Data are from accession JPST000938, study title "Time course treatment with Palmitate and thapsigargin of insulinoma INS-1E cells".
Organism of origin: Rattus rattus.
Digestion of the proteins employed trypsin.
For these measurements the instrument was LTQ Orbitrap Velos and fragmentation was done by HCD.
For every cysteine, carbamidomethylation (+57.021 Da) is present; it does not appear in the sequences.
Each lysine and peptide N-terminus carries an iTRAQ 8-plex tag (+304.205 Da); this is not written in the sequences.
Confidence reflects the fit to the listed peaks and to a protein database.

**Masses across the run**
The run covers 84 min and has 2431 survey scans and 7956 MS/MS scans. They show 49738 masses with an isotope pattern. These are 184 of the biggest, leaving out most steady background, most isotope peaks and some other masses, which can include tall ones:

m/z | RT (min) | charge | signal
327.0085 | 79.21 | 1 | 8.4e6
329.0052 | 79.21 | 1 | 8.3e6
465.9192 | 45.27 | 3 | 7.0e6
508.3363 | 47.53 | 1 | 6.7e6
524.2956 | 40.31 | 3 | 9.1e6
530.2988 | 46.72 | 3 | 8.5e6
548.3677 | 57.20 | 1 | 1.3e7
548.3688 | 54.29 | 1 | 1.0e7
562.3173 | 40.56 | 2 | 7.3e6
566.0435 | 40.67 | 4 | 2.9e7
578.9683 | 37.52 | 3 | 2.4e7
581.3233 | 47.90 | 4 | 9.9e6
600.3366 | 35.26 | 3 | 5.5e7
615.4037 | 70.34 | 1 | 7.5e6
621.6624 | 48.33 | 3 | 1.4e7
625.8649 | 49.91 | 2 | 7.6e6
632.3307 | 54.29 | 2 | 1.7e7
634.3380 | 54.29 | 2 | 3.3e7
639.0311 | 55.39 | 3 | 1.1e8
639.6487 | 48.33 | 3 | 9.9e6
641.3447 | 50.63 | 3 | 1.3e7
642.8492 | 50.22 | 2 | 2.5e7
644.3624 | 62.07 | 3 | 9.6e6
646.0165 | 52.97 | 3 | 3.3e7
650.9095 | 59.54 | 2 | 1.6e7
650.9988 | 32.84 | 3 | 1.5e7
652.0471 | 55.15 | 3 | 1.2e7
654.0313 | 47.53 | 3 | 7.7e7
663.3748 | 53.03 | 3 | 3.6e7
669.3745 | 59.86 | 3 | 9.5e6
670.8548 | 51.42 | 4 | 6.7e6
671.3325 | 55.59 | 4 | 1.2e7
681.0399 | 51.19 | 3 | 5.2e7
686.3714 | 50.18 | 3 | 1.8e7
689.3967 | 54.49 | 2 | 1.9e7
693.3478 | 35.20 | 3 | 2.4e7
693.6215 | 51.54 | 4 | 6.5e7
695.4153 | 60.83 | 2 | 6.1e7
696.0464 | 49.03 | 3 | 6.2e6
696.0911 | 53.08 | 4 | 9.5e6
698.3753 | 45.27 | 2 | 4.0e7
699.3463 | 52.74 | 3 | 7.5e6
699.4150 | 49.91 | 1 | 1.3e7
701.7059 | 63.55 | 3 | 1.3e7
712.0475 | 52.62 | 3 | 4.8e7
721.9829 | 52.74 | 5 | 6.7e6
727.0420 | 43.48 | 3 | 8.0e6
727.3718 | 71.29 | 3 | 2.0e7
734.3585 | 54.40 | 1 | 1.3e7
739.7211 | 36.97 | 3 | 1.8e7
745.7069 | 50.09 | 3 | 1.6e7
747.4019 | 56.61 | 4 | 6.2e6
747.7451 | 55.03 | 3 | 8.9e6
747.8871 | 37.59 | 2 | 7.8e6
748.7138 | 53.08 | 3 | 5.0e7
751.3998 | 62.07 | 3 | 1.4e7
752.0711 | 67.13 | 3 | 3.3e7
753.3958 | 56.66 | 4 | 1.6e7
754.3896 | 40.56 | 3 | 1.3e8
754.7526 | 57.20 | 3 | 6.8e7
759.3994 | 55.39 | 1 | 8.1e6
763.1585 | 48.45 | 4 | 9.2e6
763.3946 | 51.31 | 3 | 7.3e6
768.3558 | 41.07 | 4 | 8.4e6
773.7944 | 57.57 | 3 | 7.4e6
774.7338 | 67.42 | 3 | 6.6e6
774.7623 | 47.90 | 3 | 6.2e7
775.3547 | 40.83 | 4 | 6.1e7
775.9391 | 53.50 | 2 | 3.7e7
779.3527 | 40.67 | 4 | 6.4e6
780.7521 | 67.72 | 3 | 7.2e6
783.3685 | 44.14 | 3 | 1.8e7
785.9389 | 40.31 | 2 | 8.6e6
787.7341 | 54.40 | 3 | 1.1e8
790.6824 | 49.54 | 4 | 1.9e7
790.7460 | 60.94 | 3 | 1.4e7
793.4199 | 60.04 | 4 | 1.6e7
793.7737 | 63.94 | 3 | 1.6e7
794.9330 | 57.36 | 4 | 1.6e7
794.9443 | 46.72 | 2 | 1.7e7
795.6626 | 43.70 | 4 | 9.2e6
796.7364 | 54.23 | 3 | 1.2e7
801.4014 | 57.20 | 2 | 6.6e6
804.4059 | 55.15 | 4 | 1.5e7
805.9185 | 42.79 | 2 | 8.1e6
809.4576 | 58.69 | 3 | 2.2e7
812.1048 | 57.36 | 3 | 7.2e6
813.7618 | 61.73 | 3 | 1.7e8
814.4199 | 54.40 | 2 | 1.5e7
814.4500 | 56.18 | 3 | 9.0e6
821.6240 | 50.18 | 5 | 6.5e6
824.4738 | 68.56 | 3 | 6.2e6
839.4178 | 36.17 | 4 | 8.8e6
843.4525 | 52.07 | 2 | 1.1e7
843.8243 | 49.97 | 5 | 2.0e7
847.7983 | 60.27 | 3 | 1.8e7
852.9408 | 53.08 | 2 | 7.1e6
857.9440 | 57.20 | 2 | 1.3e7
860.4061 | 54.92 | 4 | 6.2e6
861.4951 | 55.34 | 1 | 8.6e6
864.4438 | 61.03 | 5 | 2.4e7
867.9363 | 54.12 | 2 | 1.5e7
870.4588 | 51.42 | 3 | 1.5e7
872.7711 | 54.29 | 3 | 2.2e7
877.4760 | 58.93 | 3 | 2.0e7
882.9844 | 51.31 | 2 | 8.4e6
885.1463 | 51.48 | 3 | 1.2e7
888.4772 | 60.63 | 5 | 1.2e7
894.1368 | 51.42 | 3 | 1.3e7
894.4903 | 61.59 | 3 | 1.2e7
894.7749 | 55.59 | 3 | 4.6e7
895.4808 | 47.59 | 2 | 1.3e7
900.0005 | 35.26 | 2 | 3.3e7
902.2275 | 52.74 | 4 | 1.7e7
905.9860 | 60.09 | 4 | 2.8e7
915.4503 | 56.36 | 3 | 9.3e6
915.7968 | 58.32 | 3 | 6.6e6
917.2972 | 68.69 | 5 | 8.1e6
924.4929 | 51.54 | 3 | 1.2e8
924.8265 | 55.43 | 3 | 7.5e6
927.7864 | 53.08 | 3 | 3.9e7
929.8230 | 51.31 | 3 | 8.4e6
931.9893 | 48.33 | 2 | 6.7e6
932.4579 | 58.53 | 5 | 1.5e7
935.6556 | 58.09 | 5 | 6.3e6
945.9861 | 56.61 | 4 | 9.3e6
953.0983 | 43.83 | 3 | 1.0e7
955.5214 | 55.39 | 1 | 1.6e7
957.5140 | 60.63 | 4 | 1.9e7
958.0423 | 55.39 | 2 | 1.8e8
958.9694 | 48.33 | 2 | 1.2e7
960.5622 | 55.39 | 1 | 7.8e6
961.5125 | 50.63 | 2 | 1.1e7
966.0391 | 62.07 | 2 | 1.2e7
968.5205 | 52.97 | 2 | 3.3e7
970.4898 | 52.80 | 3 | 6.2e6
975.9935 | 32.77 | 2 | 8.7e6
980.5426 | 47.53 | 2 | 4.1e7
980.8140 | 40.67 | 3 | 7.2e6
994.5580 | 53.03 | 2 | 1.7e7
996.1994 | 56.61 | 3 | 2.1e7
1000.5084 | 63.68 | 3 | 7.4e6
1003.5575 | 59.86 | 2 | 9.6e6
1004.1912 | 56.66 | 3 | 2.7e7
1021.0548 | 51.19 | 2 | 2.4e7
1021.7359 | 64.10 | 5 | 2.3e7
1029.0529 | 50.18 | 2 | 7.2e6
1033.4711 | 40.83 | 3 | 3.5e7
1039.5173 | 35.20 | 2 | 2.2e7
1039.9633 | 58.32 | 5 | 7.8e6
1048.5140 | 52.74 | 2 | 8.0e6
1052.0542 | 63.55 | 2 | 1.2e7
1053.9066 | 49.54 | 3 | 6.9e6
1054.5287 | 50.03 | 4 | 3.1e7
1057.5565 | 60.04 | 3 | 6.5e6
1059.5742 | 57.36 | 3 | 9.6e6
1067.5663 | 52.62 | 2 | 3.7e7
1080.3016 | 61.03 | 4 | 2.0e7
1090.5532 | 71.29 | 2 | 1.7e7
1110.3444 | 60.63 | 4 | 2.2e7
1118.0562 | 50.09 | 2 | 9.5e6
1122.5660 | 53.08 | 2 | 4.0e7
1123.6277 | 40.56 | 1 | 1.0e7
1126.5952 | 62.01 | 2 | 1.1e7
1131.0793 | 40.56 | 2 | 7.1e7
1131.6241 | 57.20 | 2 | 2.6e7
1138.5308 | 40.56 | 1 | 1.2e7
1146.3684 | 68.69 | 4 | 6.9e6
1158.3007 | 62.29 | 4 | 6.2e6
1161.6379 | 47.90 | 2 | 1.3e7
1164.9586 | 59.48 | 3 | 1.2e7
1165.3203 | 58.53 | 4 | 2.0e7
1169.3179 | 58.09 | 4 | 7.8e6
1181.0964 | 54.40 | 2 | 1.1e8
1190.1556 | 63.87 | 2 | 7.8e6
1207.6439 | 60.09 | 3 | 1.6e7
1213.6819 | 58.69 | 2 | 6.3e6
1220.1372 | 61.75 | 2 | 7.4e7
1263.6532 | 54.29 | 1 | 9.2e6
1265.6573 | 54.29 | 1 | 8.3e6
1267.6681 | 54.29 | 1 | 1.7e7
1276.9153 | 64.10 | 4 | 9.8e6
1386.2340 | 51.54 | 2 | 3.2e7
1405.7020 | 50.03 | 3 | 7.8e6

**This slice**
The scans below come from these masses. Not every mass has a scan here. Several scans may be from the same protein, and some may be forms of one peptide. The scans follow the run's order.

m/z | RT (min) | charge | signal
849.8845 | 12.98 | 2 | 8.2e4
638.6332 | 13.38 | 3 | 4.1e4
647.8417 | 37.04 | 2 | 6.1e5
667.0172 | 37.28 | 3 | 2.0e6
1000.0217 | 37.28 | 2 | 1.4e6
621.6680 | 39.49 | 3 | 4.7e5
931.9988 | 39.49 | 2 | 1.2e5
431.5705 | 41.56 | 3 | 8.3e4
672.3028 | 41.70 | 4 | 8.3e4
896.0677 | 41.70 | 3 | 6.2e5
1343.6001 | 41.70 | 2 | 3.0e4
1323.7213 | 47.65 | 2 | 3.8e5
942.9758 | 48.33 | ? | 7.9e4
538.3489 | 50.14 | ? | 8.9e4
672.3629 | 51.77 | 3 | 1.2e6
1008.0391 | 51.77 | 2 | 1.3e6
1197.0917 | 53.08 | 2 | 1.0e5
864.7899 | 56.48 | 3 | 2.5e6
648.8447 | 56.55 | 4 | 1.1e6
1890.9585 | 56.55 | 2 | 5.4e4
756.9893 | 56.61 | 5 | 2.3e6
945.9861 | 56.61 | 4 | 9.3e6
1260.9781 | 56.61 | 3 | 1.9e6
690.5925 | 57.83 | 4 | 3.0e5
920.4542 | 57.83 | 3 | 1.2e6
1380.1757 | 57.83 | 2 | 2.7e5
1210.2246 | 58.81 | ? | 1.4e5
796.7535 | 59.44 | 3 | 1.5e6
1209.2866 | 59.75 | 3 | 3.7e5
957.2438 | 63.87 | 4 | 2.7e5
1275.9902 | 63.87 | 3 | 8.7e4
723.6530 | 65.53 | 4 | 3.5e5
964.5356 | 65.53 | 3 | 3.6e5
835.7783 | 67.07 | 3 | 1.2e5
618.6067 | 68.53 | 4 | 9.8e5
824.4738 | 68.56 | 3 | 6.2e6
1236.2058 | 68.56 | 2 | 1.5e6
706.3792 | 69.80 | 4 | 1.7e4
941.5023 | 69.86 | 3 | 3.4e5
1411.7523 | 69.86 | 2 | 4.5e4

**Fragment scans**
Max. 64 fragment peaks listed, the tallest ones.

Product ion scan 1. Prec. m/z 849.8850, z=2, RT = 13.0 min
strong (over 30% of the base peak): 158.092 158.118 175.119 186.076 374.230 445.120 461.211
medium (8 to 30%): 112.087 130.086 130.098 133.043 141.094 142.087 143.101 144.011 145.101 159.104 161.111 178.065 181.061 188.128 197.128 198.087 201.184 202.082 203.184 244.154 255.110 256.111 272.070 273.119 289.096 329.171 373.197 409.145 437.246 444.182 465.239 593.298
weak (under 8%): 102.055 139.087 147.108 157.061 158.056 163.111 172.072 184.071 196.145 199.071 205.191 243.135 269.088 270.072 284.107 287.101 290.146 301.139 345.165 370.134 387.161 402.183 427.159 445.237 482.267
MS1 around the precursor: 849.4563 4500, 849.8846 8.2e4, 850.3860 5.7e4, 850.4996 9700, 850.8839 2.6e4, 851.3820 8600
Fragment ions: y1 175.119, y4 461.211, y1-NH3 158.092, b1 465.239, y2-NH3 273.119, Imm-R-NH3 112.087, b2 593.298, a1 437.246, Imm-C(cam) 133.043, y4-NH3 444.182, Imm-E 102.055, y3-NH3 387.161, int. DGN 287.101, y2 290.146
Likeliest peptide: CQLESNSDGNDR (90%)

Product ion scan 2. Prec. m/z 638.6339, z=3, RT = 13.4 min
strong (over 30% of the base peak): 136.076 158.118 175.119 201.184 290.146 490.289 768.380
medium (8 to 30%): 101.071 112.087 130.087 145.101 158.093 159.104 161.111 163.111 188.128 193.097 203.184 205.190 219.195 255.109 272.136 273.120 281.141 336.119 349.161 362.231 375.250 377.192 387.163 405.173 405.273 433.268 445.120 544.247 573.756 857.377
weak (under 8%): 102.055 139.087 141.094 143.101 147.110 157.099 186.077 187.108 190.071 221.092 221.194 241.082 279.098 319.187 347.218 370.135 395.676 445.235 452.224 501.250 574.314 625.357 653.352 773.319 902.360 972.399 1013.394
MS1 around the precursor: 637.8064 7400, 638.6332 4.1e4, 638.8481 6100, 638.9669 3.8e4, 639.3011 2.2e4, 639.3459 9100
Fragment ions: y1 175.119, y2 290.146, Imm-Y 136.076, b5 768.380, b3 490.289, b1 362.231, y4^2 281.141, b2 433.268, y3-H2O 387.163, int. GYD 336.119, int. GY-CO 193.097, Imm-R-NH3 112.087, y1-NH3 158.093, y3 405.173, y2-NH3 273.120, y2-H2O 272.136, y9^2 573.756, Imm-Q 101.071, a2 405.273, y4-NH3 544.247, int. GY 221.092, Imm-E 102.055, y6^2 395.676, b4 653.352, y7-NH3 902.360, int. YD 279.098, a4 625.357, y6-NH3 773.319
Likeliest peptide: GAGYDVQENDRDDR (99%)

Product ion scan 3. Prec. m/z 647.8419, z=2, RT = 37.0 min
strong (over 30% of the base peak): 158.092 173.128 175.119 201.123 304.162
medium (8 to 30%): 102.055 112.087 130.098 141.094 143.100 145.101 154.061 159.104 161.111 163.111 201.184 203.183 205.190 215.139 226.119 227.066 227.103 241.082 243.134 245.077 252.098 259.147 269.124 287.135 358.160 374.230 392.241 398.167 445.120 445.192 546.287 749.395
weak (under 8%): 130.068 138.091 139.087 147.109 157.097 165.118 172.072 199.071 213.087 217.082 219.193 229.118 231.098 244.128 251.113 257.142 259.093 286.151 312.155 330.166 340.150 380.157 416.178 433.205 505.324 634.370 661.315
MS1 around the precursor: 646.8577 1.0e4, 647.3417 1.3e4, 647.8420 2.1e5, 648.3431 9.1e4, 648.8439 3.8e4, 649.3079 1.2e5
Fragment ions: y1 175.119, y2 304.162, y1-NH3 158.092, y4 546.287, b1 392.241, Imm-E 102.055, y2-NH3 287.135, Imm-R-NH3 112.087, int. IED 358.160, b4 749.395, y2-H2O 286.151, b2 505.324, b3 634.370, y3 433.205, int. IED-H2O 340.150, y3-NH3 416.178, y5 661.315
Likeliest peptide: SIEDIEER (99%)

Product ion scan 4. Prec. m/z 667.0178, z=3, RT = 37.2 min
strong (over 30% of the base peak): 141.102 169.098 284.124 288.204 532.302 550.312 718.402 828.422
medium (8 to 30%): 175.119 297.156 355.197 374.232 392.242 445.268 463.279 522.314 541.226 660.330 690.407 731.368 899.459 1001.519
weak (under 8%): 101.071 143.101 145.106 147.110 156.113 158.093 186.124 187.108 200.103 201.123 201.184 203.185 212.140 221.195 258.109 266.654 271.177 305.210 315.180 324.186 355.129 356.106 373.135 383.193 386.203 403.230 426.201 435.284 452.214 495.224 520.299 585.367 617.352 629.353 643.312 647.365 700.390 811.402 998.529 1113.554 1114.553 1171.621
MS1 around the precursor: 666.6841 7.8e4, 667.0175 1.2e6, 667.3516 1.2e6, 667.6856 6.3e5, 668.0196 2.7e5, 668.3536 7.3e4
Fragment ions: int. PAD 284.124, y2 288.204, y7 828.422, b5 718.402, b3 550.312, b3-H2O 532.302, int. PA-CO 141.102, int. PA 169.098, y1 175.119, y8 899.459, b2 463.279, a5 690.407, b1 392.242, b8 1001.519, y6 731.368, int. PAQ 297.156, b2-H2O 445.268, a3 522.314, int. PAQED 541.226, y5 660.330, y3 403.230, y2-NH3 271.177, y1-NH3 158.093, int. PAQE 426.201, a2 435.284, int. PAPAD 452.214, b4-H2O 629.353, int. PADV 383.193, y9 998.529, int. AQ 200.103, y7-NH3 811.402, Imm-Q 101.071, b10 1171.621, b4 647.365, int. QED 373.135, y5-NH3 643.312, int. QED-H2O 355.129, b5-H2O 700.390, tag ion 305.210, int. QE 258.109, y3-NH3 386.203, y10+i 1114.553, y10 1113.554
Likeliest peptide: SASPAPADVAPAQEDLR (99%)

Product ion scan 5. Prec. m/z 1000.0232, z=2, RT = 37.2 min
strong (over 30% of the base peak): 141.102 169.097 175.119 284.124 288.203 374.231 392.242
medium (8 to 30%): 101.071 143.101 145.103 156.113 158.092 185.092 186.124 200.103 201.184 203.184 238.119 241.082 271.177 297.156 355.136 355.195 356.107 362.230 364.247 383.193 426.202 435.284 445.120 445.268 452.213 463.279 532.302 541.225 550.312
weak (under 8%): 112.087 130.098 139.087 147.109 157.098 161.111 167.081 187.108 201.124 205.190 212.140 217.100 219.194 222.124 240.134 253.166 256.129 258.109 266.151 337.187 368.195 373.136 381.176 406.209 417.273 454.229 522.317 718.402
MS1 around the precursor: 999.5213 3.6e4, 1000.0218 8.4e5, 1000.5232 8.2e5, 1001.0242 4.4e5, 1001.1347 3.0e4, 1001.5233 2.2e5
The same neutral mass as scan 4, at another charge and at about the same time. Shared peaks include that scan's b1, b2, b3, b5, y1 and y2.
Fragment ions: int. PAD 284.124, y2 288.203, y1 175.119, b1 392.242, int. PAQ 297.156, y1-NH3 158.092, y2-NH3 271.177, b2 463.279, Imm-Q 101.071, int. PADV 383.193, int. PAQED 541.225, b2-H2O 445.268, int. PAQE 426.202, b3 550.312, int. PAPAD 452.213, a1 364.247, b3-H2O 532.302, a2 435.284, int. ASP-H2O 238.119, int. QED 373.136, int. PAPA 337.187, int. APA 240.134, a3 522.317, Imm-R-NH3 112.087, int. ASP 256.129, int. PADVA 454.229, int. APAQ 368.195, int. PAP 266.151, b5 718.402
Likeliest peptide: SASPAPADVAPAQEDLR (90%)

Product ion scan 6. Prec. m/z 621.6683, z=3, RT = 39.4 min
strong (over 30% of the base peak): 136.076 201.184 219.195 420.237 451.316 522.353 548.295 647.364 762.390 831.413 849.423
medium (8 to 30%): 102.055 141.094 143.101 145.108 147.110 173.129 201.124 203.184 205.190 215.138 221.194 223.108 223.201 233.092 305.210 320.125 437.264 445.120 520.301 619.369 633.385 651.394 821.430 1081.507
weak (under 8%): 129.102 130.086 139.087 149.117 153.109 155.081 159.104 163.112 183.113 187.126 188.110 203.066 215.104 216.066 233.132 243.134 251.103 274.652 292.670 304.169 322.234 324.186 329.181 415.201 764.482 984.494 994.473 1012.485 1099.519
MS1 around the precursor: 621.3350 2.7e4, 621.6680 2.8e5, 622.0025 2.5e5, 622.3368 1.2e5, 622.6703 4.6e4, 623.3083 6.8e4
Fragment ions: b2 548.295, Imm-Y 136.076, b1 420.237, b4 762.390, y1 451.316, y2 522.353, b3 647.364, b5 849.423, b5-H2O 831.413, int. SL-CO 173.129, b7-H2O 1081.507, y3 651.394, a3 619.369, int. SY-CO 223.108, a2 520.301, y3-H2O 633.385, tag ion 305.210, int. SL 201.124, int. SY-H2O 233.092, a5 821.430, int. LE-CO 215.138, Imm-E 102.055, int. DS 203.066, int. LE 243.134, int. SY 251.103, int. VD 215.104, a6 984.494, y4 764.482, b7 1099.519, b6 1012.485, b6-H2O 994.473, int. SL-H2O 183.113
Likeliest peptide: DQVDSYSLEAK (99%)

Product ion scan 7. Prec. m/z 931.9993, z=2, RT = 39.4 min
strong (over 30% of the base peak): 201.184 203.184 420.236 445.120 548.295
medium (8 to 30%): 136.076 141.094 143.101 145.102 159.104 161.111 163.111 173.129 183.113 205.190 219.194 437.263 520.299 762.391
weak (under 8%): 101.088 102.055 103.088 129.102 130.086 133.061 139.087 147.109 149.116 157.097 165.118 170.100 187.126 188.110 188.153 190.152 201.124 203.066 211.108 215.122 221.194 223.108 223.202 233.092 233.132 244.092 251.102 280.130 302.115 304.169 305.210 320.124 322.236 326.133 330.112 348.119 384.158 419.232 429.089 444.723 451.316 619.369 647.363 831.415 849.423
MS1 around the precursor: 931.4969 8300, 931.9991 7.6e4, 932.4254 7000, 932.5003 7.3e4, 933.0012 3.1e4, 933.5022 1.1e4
The same neutral mass as scan 6, in a different charge state and at about the same time. Shared peaks include scan 6's b1, b2, b3, b4, b5 and y1.
Fragment ions: b1 420.236, b2 548.295, Imm-Y 136.076, b4 762.391, a2 520.299, b3 647.363, a3 619.369, y1 451.316, b5 849.423, tag ion 305.210, b5-H2O 831.415, Imm-E 102.055
Likeliest peptide: DQVDSYSLEAK (99%)

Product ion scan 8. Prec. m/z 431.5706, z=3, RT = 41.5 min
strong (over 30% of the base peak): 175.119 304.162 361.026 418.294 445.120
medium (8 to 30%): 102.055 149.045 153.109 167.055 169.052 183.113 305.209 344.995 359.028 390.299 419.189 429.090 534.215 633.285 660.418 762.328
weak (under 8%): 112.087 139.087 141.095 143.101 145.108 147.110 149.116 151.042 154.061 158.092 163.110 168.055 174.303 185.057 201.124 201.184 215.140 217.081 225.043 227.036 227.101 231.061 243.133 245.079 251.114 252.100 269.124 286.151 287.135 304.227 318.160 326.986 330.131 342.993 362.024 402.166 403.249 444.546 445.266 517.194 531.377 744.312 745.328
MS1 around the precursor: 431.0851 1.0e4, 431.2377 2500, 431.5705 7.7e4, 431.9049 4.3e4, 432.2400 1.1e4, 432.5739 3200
Fragment ions: none
Likeliest peptide: no peptide assigned

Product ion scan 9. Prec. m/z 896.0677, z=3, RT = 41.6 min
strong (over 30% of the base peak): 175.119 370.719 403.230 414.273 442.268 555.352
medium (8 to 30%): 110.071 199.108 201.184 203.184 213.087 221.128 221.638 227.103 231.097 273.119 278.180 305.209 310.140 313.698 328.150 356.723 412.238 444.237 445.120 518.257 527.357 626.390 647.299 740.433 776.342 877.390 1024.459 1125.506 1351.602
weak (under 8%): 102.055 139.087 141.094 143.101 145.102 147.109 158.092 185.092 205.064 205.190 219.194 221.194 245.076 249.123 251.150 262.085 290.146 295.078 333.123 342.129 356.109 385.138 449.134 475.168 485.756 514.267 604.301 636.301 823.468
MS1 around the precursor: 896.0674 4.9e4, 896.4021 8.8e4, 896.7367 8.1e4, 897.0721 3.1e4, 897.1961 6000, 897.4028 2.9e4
Fragment ions: b1 442.268, y1 175.119, b4^2 370.719, y3 403.230, a1 414.273, b2 555.352, b5^2 444.237, int. PE 227.103, y7 877.390, b4 740.433, b3 626.390, int. PE-CO 199.108, b3^2 313.698, b1^2 221.638, b2^2 278.180, y4 518.257, y5 647.299, a2 527.357, y8 1024.459, int. PET-H2O 310.140, y9 1125.506, int. PET 328.150, y6 776.342, int. DP 213.087, tag ion 305.209, Imm-H 110.071, y2-NH3 273.119, int. TF-CO 221.128, int. ET 231.097, y11 1351.602, y2 290.146, y1-NH3 158.092, int. DP-CO 185.092, int. TEED 475.168, b5-CH4SO 823.468, int. NM(+15.99) 262.085, int. ED 245.076, int. M(+15.99)G 205.064, int. M(+15.99)GED 449.134, Imm-E 102.055, int. ANM(+15.99) 333.123, int. EDP 342.129, int. TF 249.123, int. M(+15.99)M(+15.99) 295.078
Likeliest peptide: HLANM(+15.99)M(+15.99)GEDPETFTEEDIDR (99%)

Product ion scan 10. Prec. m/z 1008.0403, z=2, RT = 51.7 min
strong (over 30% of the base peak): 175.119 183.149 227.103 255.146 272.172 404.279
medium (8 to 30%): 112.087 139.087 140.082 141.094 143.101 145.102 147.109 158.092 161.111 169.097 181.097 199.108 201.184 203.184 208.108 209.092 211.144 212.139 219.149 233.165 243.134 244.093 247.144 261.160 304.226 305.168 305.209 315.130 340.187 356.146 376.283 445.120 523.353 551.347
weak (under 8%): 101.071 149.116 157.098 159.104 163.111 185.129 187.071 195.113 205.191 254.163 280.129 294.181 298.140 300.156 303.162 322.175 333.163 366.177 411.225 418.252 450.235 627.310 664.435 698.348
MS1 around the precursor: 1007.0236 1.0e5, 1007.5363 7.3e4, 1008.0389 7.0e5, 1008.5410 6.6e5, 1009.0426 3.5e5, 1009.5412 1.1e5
Fragment ions: y2 272.172, y1 175.119, b1 404.279, y2-NH3 255.146, y1-NH3 158.092, int. PEE 356.146, a1 376.283, b2 551.347, int. PIE 340.187, tag ion 305.209, a2 523.353, Imm-R-NH3 112.087, int. ADQ 315.130, int. EAP 298.140, y5 627.310, y6 698.348, int. LAD 300.156, y2-H2O 254.163, int. PIEA 411.225, Imm-Q 101.071, int. EAP-H2O 280.129, b3 664.435, int. PIE-H2O 322.175
Likeliest peptide: VFLADQPIEAPEEPR (99%)

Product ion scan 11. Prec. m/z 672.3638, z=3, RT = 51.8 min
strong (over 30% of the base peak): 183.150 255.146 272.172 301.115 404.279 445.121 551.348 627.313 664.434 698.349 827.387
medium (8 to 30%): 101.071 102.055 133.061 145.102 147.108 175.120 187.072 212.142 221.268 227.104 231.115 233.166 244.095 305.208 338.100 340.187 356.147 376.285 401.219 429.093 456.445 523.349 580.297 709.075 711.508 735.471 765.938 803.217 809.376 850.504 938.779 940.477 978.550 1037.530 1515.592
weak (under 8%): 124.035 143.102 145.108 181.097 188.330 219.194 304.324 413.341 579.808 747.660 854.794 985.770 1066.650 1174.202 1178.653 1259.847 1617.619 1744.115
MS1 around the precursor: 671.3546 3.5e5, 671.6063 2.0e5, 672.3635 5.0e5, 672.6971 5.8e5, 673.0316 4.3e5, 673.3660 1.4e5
The same neutral mass as scan 10, at another charge and at about the same time. The peaks in common include that scan's b1, b2, b3, y1, y2, y5 and y6.
Fragment ions: b1 404.279, b2 551.348, y2 272.172, b3 664.434, y7 827.387, y5 627.313, y6 698.349, y2-NH3 255.146, y1 175.120, b5 850.504, int. PEE 356.147, a2 523.349, y9 1037.530, b4 735.471, int. DQ 244.095, int. PE 227.104, tag ion 305.208, b6 978.550, int. PIE 340.187, y3 401.219, a1 376.285, y7-H2O 809.376, int. AD 187.072, y8 940.477, Imm-Q 101.071, Imm-E 102.055
Likeliest peptide: VFLADQPIEAPEEPR (99%)

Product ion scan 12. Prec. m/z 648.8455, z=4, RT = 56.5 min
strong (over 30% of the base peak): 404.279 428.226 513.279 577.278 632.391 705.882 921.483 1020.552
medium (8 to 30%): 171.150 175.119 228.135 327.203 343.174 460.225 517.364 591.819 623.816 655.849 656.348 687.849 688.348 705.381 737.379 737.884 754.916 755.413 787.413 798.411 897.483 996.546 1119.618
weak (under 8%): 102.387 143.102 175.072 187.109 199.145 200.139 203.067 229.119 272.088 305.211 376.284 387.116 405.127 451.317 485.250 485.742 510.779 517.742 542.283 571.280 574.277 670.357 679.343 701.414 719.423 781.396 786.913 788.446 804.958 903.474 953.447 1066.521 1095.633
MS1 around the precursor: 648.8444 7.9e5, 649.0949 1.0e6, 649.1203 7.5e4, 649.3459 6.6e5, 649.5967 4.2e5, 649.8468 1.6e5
Fragment ions: y5-CH4SO 513.279, b6 921.483, b1 404.279, y8-CH4SO^2 428.226, y5 577.278, b3 632.391, b7 1020.552, y13-CH4SO^2+i 705.882, b2 517.364, y13-CH4SO^2 705.381, y8^2 460.225, y14-CH4SO^2+i 755.413, int. VQ 228.135, y14-CH4SO^2 754.916, y11-CH4SO^2 591.819, y12-CH4SO^2+i 656.348, y12-CH4SO^2 655.849, y13^2+i 737.884, y1 175.119, y13^2 737.379, int. DAR 343.174, b8 1119.618, int. VV-CO 171.150, y14^2+i 787.413, int. VVQ 327.203, y11^2 623.816, y12^2+i 688.348, y12^2 687.849, b6-H2O 903.474, y14^2 786.913, tag ion 305.211, y10-CH4SO^2 542.283, int. DS 203.067, int. ID 229.119, y9^2 517.742, b4 719.423, y9-CH4SO^2 485.742, y10^2 574.277, b4-H2O 701.414, int. VQ-CO 200.139, a1 376.284, y12-NH3^2 679.343, int. VV 199.145, int. SS 175.072, int. DSSD 405.127, b5-H2O 788.446
Likeliest peptide: VIDSSDVVVQVLDARDPM(+15.99)GTR (99%)

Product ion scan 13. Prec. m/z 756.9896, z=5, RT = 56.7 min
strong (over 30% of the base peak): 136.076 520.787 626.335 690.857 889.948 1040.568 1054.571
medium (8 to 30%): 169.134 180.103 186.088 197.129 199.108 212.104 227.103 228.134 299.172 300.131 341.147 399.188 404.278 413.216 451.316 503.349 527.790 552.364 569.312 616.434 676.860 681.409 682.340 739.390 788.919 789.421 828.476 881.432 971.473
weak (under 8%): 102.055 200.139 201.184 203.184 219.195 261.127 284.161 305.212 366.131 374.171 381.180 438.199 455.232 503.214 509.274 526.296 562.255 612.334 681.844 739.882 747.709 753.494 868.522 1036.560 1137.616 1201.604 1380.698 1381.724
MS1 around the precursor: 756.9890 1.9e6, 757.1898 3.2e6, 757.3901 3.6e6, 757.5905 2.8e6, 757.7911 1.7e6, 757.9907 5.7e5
Fragment ions: b10^2 690.857, b7^2 520.787, Imm-Y 136.076, y6 1054.571, b7 1040.568, b9^2 626.335, b14^2 889.948, y2 552.364, y1 451.316, y4 828.476, int. PVSD 399.188, int. PNE 341.147, int. EP 227.103, b3 616.434, int. PV-CO 169.134, b1 404.278, y3 681.409, b2 503.349, int. NA 186.088, int. INAN 413.216, int. EP-CO 199.108, b11^2 739.390, b12^2+i 789.421, b14-NH3^2 881.432, int. PN 212.104, int. NAN 300.131, y6^2 527.790, b8^2 569.312, int. IN 228.134, b12^2 788.919, int. PV 197.129, b15^2 971.473, b10-NH3^2 682.340, int. INA 299.172, int. IM(+15.99) 261.127, y6-H2O 1036.560, b10+i 1381.724, b4 753.494, int. PEF 374.171, Imm-E 102.055, b5 868.522, b10 1380.698, tag ion 305.212, b11^2+i 739.882, int. IN-CO 200.139, y7 1201.604, int. PEFE 503.214, b10-H2O^2 681.844, int. SDY 366.131, b8 1137.616, int. PVSDY 562.255, int. PNEP 438.199, int. PVS 284.161
Likeliest peptide: VVLHDGDPNEPVSDYINANIIM(+15.99)PEFETK (99%)

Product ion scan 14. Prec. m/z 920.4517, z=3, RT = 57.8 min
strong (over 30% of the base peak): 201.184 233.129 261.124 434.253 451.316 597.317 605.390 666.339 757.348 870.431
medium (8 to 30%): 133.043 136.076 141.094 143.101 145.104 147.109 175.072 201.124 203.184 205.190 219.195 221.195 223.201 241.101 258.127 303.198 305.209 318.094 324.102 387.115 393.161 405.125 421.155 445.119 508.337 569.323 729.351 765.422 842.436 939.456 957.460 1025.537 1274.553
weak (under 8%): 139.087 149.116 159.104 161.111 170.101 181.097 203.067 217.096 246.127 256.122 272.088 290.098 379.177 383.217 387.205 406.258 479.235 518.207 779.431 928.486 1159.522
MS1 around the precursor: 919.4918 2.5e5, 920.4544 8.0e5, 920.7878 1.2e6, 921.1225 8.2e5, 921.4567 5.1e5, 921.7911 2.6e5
Fragment ions: y3 605.390, b1 434.253, int. PY-CO 233.129, b3 757.348, b2 597.317, int. PY 261.124, y1 451.316, b4 870.431, y2 508.337, b8 1274.553, y6 1025.537, int. PYC 421.155, Imm-Y 136.076, Imm-C(cam) 133.043, int. SSDD 405.125, a3 729.351, y4 765.422, int. SDD 318.094, b5 957.460, int. IS 201.124, a4 842.436, tag ion 305.209, y3^2 303.198, a2 569.323, int. SS 175.072, b5-H2O 939.456, int. YC 324.102, int. SD 203.067, int. SSD 290.098, a1 406.258, b7 1159.522, int. PYCP 518.207, y4^2 383.217, y5 928.486, int. SSD-H2O 272.088
Likeliest peptide: EYCISSDDLFSLPYCPGK (99%)

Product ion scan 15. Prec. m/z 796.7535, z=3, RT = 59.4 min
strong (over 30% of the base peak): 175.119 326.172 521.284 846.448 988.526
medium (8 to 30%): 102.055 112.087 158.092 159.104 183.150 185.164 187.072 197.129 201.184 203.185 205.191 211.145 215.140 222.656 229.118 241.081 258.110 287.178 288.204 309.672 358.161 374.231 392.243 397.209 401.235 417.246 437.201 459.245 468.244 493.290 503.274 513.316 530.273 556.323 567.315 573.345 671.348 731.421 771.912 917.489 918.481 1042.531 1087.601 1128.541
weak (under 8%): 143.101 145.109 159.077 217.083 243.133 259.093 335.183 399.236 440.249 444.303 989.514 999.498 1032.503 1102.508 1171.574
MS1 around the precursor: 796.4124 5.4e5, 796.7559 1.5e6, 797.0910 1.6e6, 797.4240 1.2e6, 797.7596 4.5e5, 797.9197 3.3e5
Fragment ions: int. PLD 326.172, b2 521.284, y1 175.119, b5 846.448, b7 988.526, int. PL-CO 183.150, b1 392.243, y4^2 287.178, b6 917.489, int. PLDA 397.209, int. PLDAA 468.244, b2-H2O 503.274, a2 493.290, y3^2 222.656, y4 573.345, Imm-R-NH3 112.087, b4 731.421, y4-NH3 556.323, int. LD 229.118, int. PL 211.145, Imm-E 102.055, b6+i 918.481, int. EE-H2O 241.081, y1-NH3 158.092, int. DAA 258.110, y5-NH3 671.348, y8^2 530.273, y6^2 401.235, b8 1087.601, int. DA 187.072, y13^2 771.912, int. IE-CO 215.140, int. PLDAAV 567.315, int. ELD 358.161, y8-NH3 1042.531, int. ELR 399.236, int. EE 259.093, y9-NH3 1171.574, y3 444.303, int. DA-CO 159.077, b7+i 989.514, int. IE 243.133
Likeliest peptide: SEPLDAAVIEEELDELRR (99%)

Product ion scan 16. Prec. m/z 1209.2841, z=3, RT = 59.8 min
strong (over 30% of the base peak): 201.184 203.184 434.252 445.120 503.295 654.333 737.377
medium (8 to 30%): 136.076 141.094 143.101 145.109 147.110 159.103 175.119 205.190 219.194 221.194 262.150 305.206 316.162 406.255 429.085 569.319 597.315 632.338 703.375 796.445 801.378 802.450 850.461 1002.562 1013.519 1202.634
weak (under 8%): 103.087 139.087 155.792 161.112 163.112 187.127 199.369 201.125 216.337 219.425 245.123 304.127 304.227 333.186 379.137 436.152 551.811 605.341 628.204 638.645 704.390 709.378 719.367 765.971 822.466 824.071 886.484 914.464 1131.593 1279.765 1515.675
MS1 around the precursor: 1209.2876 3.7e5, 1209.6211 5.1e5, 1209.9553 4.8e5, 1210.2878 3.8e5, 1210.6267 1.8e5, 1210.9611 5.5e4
Fragment ions: b1 434.252, y5 503.295, b4-CH4SO 737.377, b3 654.333, y1 175.119, b2 597.315, y7 703.375, Imm-Y 136.076, y10 1002.562, y8 802.450, a2 569.319, b5-CH4SO 850.461, y12 1202.634, b4 801.378, y6 632.338, a1 406.255, b6-CH4SO 1013.519, y3-NH3 316.162, y2 262.150, b5 914.464, int. SL 201.125, y7+i 704.390, y11 1131.593, y3 333.186, y2-NH3 245.123
Likeliest peptide: EYGM(+15.99)IYLGKDTN(+0.98)GENIAESLVAEGLASR (75%); EYGM(+15.99)IYLGKDTNGEN(+0.98)IAESLVAEGLASR (10%)

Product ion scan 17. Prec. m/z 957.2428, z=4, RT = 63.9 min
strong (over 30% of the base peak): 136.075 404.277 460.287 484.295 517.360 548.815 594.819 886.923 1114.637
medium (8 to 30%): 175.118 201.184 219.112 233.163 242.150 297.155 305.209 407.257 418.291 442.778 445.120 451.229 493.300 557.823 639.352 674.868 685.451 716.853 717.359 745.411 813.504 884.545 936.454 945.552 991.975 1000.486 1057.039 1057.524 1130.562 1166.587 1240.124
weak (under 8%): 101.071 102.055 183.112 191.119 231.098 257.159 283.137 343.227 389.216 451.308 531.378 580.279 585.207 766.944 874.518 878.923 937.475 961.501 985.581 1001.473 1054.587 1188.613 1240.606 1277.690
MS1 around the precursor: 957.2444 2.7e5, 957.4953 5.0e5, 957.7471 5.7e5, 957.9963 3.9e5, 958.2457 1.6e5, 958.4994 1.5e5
Fragment ions: b2 517.360, Imm-Y 136.075, y16^2 886.923, y4 460.287, b1 404.277, b8 1114.637, y11^2 594.819, y19^2+i 1057.524, y1 175.118, b6 884.545, y17^2 936.454, b5 813.504, y18-NH3^2 991.975, y7 745.411, y20^2 1130.562, b4 685.451, int. PAQ 297.155, y13^2+i 717.359, y13^2 716.853, int. AF 219.112, y18^2 1000.486, y19^2 1057.039, int. IQ 242.150, tag ion 305.209, y2-NH3 257.159, y11 1188.613, b9 1277.690, Imm-E 102.055, int. TE 231.098, int. PQDED 585.207, int. FIQ 389.216, b7 985.581, Imm-Q 101.071, int. AF-CO 191.119, y9 961.501
Likeliest peptide: VLPAQATEYAFAFIQVPQDEDARTDAVDSVVR (99%)

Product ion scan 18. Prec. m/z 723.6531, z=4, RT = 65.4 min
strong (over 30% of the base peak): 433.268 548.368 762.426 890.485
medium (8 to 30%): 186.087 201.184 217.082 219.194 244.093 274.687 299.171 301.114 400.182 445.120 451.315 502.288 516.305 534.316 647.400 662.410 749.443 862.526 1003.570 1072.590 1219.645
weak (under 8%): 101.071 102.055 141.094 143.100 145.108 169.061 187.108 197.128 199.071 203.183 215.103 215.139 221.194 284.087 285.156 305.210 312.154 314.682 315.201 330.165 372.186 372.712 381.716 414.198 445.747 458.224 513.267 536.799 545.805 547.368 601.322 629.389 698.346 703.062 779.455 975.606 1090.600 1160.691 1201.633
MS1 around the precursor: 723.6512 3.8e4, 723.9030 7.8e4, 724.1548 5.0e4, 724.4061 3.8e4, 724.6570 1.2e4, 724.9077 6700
Fragment ions: y2 548.368, b5 890.485, b1 433.268, b4 762.426, y1 451.315, y4 749.443, y2^2 274.687, b3 647.400, b2 534.316, b6 1003.570, int. GQD 301.114, y5 862.526, int. DQ 244.093, int. GQ 186.087, b8 1219.645, int. IGQ 299.171, y3 662.410, int. GQDV 400.182, int. SE 217.082, b2-H2O 516.305, b7-H2O 1072.590, tag ion 305.210, int. IGQD 414.198, y6 975.606, int. TLD 330.165, int. SE-H2O 199.071, Imm-Q 101.071, b8-H2O 1201.633, int. TLD-H2O 312.154, int. VGQ 285.156, int. TLDQ 458.224, b7 1090.600, int. TL 215.139, int. DV 215.103, Imm-E 102.055, int. DV-CO 187.108, y8 1160.691, b3-H2O 629.389, int. TL-H2O 197.128
Likeliest peptide: QTLDQLSEIGQDVGQLLSNPK (99%)

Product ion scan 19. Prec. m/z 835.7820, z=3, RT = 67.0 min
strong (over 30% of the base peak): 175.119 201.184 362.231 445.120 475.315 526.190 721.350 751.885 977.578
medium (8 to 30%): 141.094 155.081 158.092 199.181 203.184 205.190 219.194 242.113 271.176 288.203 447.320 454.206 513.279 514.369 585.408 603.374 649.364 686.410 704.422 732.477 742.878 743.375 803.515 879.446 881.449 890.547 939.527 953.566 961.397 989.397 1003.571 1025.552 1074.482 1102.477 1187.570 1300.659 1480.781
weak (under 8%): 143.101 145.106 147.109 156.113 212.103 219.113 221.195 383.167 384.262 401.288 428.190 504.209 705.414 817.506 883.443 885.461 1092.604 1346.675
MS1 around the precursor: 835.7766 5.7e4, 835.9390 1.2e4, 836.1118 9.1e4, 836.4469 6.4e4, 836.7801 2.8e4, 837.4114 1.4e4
Fragment ions: none
Likeliest peptide: unidentified

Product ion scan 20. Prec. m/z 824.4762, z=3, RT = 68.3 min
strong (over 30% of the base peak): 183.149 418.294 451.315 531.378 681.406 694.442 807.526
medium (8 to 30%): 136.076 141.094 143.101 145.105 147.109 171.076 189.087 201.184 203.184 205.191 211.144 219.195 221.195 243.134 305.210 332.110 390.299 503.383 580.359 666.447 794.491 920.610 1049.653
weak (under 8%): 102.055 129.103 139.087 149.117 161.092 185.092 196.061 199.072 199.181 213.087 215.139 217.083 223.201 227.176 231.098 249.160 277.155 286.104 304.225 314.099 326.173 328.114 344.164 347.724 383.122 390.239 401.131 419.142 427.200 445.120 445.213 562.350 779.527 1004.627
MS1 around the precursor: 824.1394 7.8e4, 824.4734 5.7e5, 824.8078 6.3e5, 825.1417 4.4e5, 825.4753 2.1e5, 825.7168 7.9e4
Fragment ions: b3 694.442, b1 418.294, b2 531.378, b4 807.526, int. PI-CO 183.149, y3 681.406, y1 451.315, int. PI 211.144, a3 666.447, y4 794.491, b5 920.610, y2 580.359, Imm-Y 136.076, tag ion 305.210, a1 390.299, a2 503.383, b6 1049.653, int. TDD 332.110, int. ST 189.087, int. LE 243.134, int. ST-H2O 171.076, int. LL-CO 199.181, y2-H2O 562.350, int. LY 277.155, a4 779.527, int. DPI 326.173, int. ES 217.083, int. IT 215.139, int. LL 227.176, int. DP 213.087, Imm-E 102.055, int. STDD 419.142, int. DP-CO 185.092, int. TDD-H2O 314.099, int. ES-H2O 199.072, int. DDP 328.114, y6 1004.627, int. LY-CO 249.160, int. TE 231.098, int. ST-CO 161.092, int. LYL 390.239
Likeliest peptide: LLYLLESTDDPIITEK (99%)

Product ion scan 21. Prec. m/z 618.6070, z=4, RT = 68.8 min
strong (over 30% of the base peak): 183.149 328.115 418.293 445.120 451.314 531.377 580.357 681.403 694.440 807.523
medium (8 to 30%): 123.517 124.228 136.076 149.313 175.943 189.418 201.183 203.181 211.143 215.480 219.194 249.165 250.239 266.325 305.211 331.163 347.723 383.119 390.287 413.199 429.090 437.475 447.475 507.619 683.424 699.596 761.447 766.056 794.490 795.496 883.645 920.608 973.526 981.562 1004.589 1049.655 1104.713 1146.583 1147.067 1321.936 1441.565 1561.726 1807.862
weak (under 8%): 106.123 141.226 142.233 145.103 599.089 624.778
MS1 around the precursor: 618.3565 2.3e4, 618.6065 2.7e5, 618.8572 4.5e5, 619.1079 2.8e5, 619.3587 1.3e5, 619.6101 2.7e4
The same neutral mass as scan 20, at another charge and at about the same time. The peaks in common include scan 20's b3, b4, b5, b6, y1, y2, y3 and y4.
Fragment ions: y3 681.403, b3 694.440, b2 531.377, y1 451.314, b4 807.523, int. PI-CO 183.149, b1 418.293, y2 580.357, int. DDP 328.115, b5 920.608, Imm-Y 136.076, int. PI 211.143, y4 794.490, b6 1049.655, tag ion 305.211
Likeliest peptide: LLYLLESTDDPIITEK (99%)

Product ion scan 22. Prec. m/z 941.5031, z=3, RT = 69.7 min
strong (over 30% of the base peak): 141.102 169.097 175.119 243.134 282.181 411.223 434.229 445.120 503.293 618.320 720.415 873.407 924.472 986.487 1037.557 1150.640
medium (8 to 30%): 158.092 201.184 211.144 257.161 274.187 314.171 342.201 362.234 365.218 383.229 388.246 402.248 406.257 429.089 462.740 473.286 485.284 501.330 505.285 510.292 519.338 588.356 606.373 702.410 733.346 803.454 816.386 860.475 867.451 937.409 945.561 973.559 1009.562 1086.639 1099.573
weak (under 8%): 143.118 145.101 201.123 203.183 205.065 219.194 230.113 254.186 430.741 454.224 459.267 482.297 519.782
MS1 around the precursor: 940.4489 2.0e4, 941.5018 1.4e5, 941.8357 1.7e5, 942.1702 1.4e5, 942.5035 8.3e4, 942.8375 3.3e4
Fragment ions: y8-CH4SO 873.407, int. PALE 411.223, b6 924.472, int. LPA 282.181, y4 503.293, b7 1037.557, b8 1150.640, y1 175.119, y5 618.320, b4 720.415, y9-CH4SO 986.487, b2 519.338, b6-CH4SO 860.475, b1 406.257, b7-CH4SO 973.559, a7 1009.562, b3 606.373, b8-CH4SO 1086.639, b5 867.451, y6 733.346, y2 274.187, y8 937.409, y10-CH4SO 1099.573, y3 402.248, y7-CH4SO 816.386, y4-H2O 485.284, int. PALEV 510.292, int. LEV 342.201, y1-NH3 158.092, b5-CH4SO 803.454, y2-NH3 257.161, int. ALE 314.171, b2-H2O 501.330, b4-H2O 702.410, b3-H2O 588.356
Likeliest peptide: TLSNM(+15.99)GILPALEVILGM(+15.99)DDTQVR (99%)

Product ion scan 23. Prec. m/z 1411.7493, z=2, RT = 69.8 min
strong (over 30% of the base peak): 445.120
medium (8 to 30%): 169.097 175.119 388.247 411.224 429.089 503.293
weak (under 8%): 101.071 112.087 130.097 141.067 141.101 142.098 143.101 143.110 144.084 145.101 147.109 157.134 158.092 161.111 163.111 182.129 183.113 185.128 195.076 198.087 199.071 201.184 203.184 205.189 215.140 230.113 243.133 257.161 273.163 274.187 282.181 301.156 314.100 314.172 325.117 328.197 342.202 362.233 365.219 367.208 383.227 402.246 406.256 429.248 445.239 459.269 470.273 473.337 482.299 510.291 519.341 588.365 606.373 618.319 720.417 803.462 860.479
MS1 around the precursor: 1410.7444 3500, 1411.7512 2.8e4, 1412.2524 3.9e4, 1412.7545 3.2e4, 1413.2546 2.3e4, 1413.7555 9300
Same neutral mass as scan 22, at another charge and at about the same time. The peaks in common include scan 22's b2, b3, b4, y1, y2, y3, y4 and y5.
Fragment ions: y1 175.119, y4 503.293, b1 406.256, y3 402.246, y1-NH3 158.092, y2-NH3 257.161, b2 519.341, y5 618.319, b4 720.417, y2 274.187, b3 606.373, b6-CH4SO 860.479, Imm-R-NH3 112.087, b5-CH4SO 803.462, b3-H2O 588.365, Imm-Q 101.071
Likeliest peptide: TLSNM(+15.99)GILPALEVILGM(+15.99)DDTQVR (90%)

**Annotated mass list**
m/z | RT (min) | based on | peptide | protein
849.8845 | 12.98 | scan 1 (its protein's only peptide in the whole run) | CQLESNSDGNDR | Trmt10a (rests on one peptide)
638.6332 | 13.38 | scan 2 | GAGYDVQENDRDDR | Syne1
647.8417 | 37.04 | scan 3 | SIEDIEER | Syne1
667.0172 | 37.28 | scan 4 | SASPAPADVAPAQEDLR | G3bp1
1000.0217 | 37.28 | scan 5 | SASPAPADVAPAQEDLR | G3bp1
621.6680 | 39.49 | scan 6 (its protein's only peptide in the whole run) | DQVDSYSLEAK | Eml1 (rests on one peptide)
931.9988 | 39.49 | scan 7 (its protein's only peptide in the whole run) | DQVDSYSLEAK | Eml1 (rests on one peptide)
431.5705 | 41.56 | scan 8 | unknown | -
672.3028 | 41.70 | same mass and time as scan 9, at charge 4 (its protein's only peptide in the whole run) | HLANM(+15.99)M(+15.99)GEDPETFTEEDIDR | Mrps9 (rests on one peptide)
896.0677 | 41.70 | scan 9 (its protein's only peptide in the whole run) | HLANM(+15.99)M(+15.99)GEDPETFTEEDIDR | Mrps9 (rests on one peptide)
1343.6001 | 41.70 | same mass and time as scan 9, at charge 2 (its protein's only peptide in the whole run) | HLANM(+15.99)M(+15.99)GEDPETFTEEDIDR | Mrps9 (rests on one peptide)
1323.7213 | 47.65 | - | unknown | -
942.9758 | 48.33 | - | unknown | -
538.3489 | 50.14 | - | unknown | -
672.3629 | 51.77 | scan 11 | VFLADQPIEAPEEPR | Utrn
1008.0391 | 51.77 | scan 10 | VFLADQPIEAPEEPR | Utrn
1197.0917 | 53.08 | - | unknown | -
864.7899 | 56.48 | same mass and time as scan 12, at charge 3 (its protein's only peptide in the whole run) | VIDSSDVVVQVLDARDPM(+15.99)GTR | Gnl2 (rests on one peptide)
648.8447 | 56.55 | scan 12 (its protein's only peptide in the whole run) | VIDSSDVVVQVLDARDPM(+15.99)GTR | Gnl2 (rests on one peptide)
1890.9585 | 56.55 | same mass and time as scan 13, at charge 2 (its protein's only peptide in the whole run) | VVLHDGDPNEPVSDYINANIIM(+15.99)PEFETK | Ptpn11 (rests on one peptide)
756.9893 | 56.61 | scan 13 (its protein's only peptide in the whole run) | VVLHDGDPNEPVSDYINANIIM(+15.99)PEFETK | Ptpn11 (rests on one peptide)
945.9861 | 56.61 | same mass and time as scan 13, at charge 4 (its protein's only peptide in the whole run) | VVLHDGDPNEPVSDYINANIIM(+15.99)PEFETK | Ptpn11 (rests on one peptide)
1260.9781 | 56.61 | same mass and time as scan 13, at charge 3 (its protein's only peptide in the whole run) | VVLHDGDPNEPVSDYINANIIM(+15.99)PEFETK | Ptpn11 (rests on one peptide)
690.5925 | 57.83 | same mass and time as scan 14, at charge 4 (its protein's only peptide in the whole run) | EYCISSDDLFSLPYCPGK | Txnrd1 (rests on one peptide)
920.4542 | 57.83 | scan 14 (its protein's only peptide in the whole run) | EYCISSDDLFSLPYCPGK | Txnrd1 (rests on one peptide)
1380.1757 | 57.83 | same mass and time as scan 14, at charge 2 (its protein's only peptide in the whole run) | EYCISSDDLFSLPYCPGK | Txnrd1 (rests on one peptide)
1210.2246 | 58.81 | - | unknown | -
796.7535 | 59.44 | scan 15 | SEPLDAAVIEEELDELRR | Syne1
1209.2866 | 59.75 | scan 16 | EYGM(+15.99)IYLGKDTN(+0.98)GENIAESLVAEGLASR (uncertain) | Snd1
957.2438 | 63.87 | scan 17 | VLPAQATEYAFAFIQVPQDEDARTDAVDSVVR | Snd1
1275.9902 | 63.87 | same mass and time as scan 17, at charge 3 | VLPAQATEYAFAFIQVPQDEDARTDAVDSVVR | Snd1
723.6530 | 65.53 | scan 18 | QTLDQLSEIGQDVGQLLSNPK | Utrn
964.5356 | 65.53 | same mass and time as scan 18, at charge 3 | QTLDQLSEIGQDVGQLLSNPK | Utrn
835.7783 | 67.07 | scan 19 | unknown | -
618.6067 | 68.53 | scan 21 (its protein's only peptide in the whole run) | LLYLLESTDDPIITEK | Armc10 (rests on one peptide)
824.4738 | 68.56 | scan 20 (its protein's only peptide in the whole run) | LLYLLESTDDPIITEK | Armc10 (rests on one peptide)
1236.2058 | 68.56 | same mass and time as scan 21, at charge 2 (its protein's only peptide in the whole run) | LLYLLESTDDPIITEK | Armc10 (rests on one peptide)
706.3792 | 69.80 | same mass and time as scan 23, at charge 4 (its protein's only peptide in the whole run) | TLSNM(+15.99)GILPALEVILGM(+15.99)DDTQVR | Ppp4r3a (rests on one peptide)
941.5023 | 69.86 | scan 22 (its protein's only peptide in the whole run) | TLSNM(+15.99)GILPALEVILGM(+15.99)DDTQVR | Ppp4r3a (rests on one peptide)
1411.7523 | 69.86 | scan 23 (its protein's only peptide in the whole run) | TLSNM(+15.99)GILPALEVILGM(+15.99)DDTQVR | Ppp4r3a (rests on one peptide)

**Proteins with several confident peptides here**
- Scans 2, 3 and 15: 3 peptides of Spectrin repeat containing nuclear envelope protein 1 (Syne1, A0ABK0LEP2, Rattus norvegicus). These scans cover residues 294-307, 1981-1988 and 8180-8197 of its 8820 residues.
- Scans 10, 11 and 18: 2 peptides of Utrophin (Utrn, G3V7L1, Rattus norvegicus). These scans cover residues 585-605 and 2612-2626 of its 3419 residues.
- Scans 16 and 17: 2 peptides of Staphylococcal nuclease domain-containing protein 1 (Snd1, Q66X93, Rattus norvegicus). These scans cover residues 107-134 and 787-818 of its 909 residues.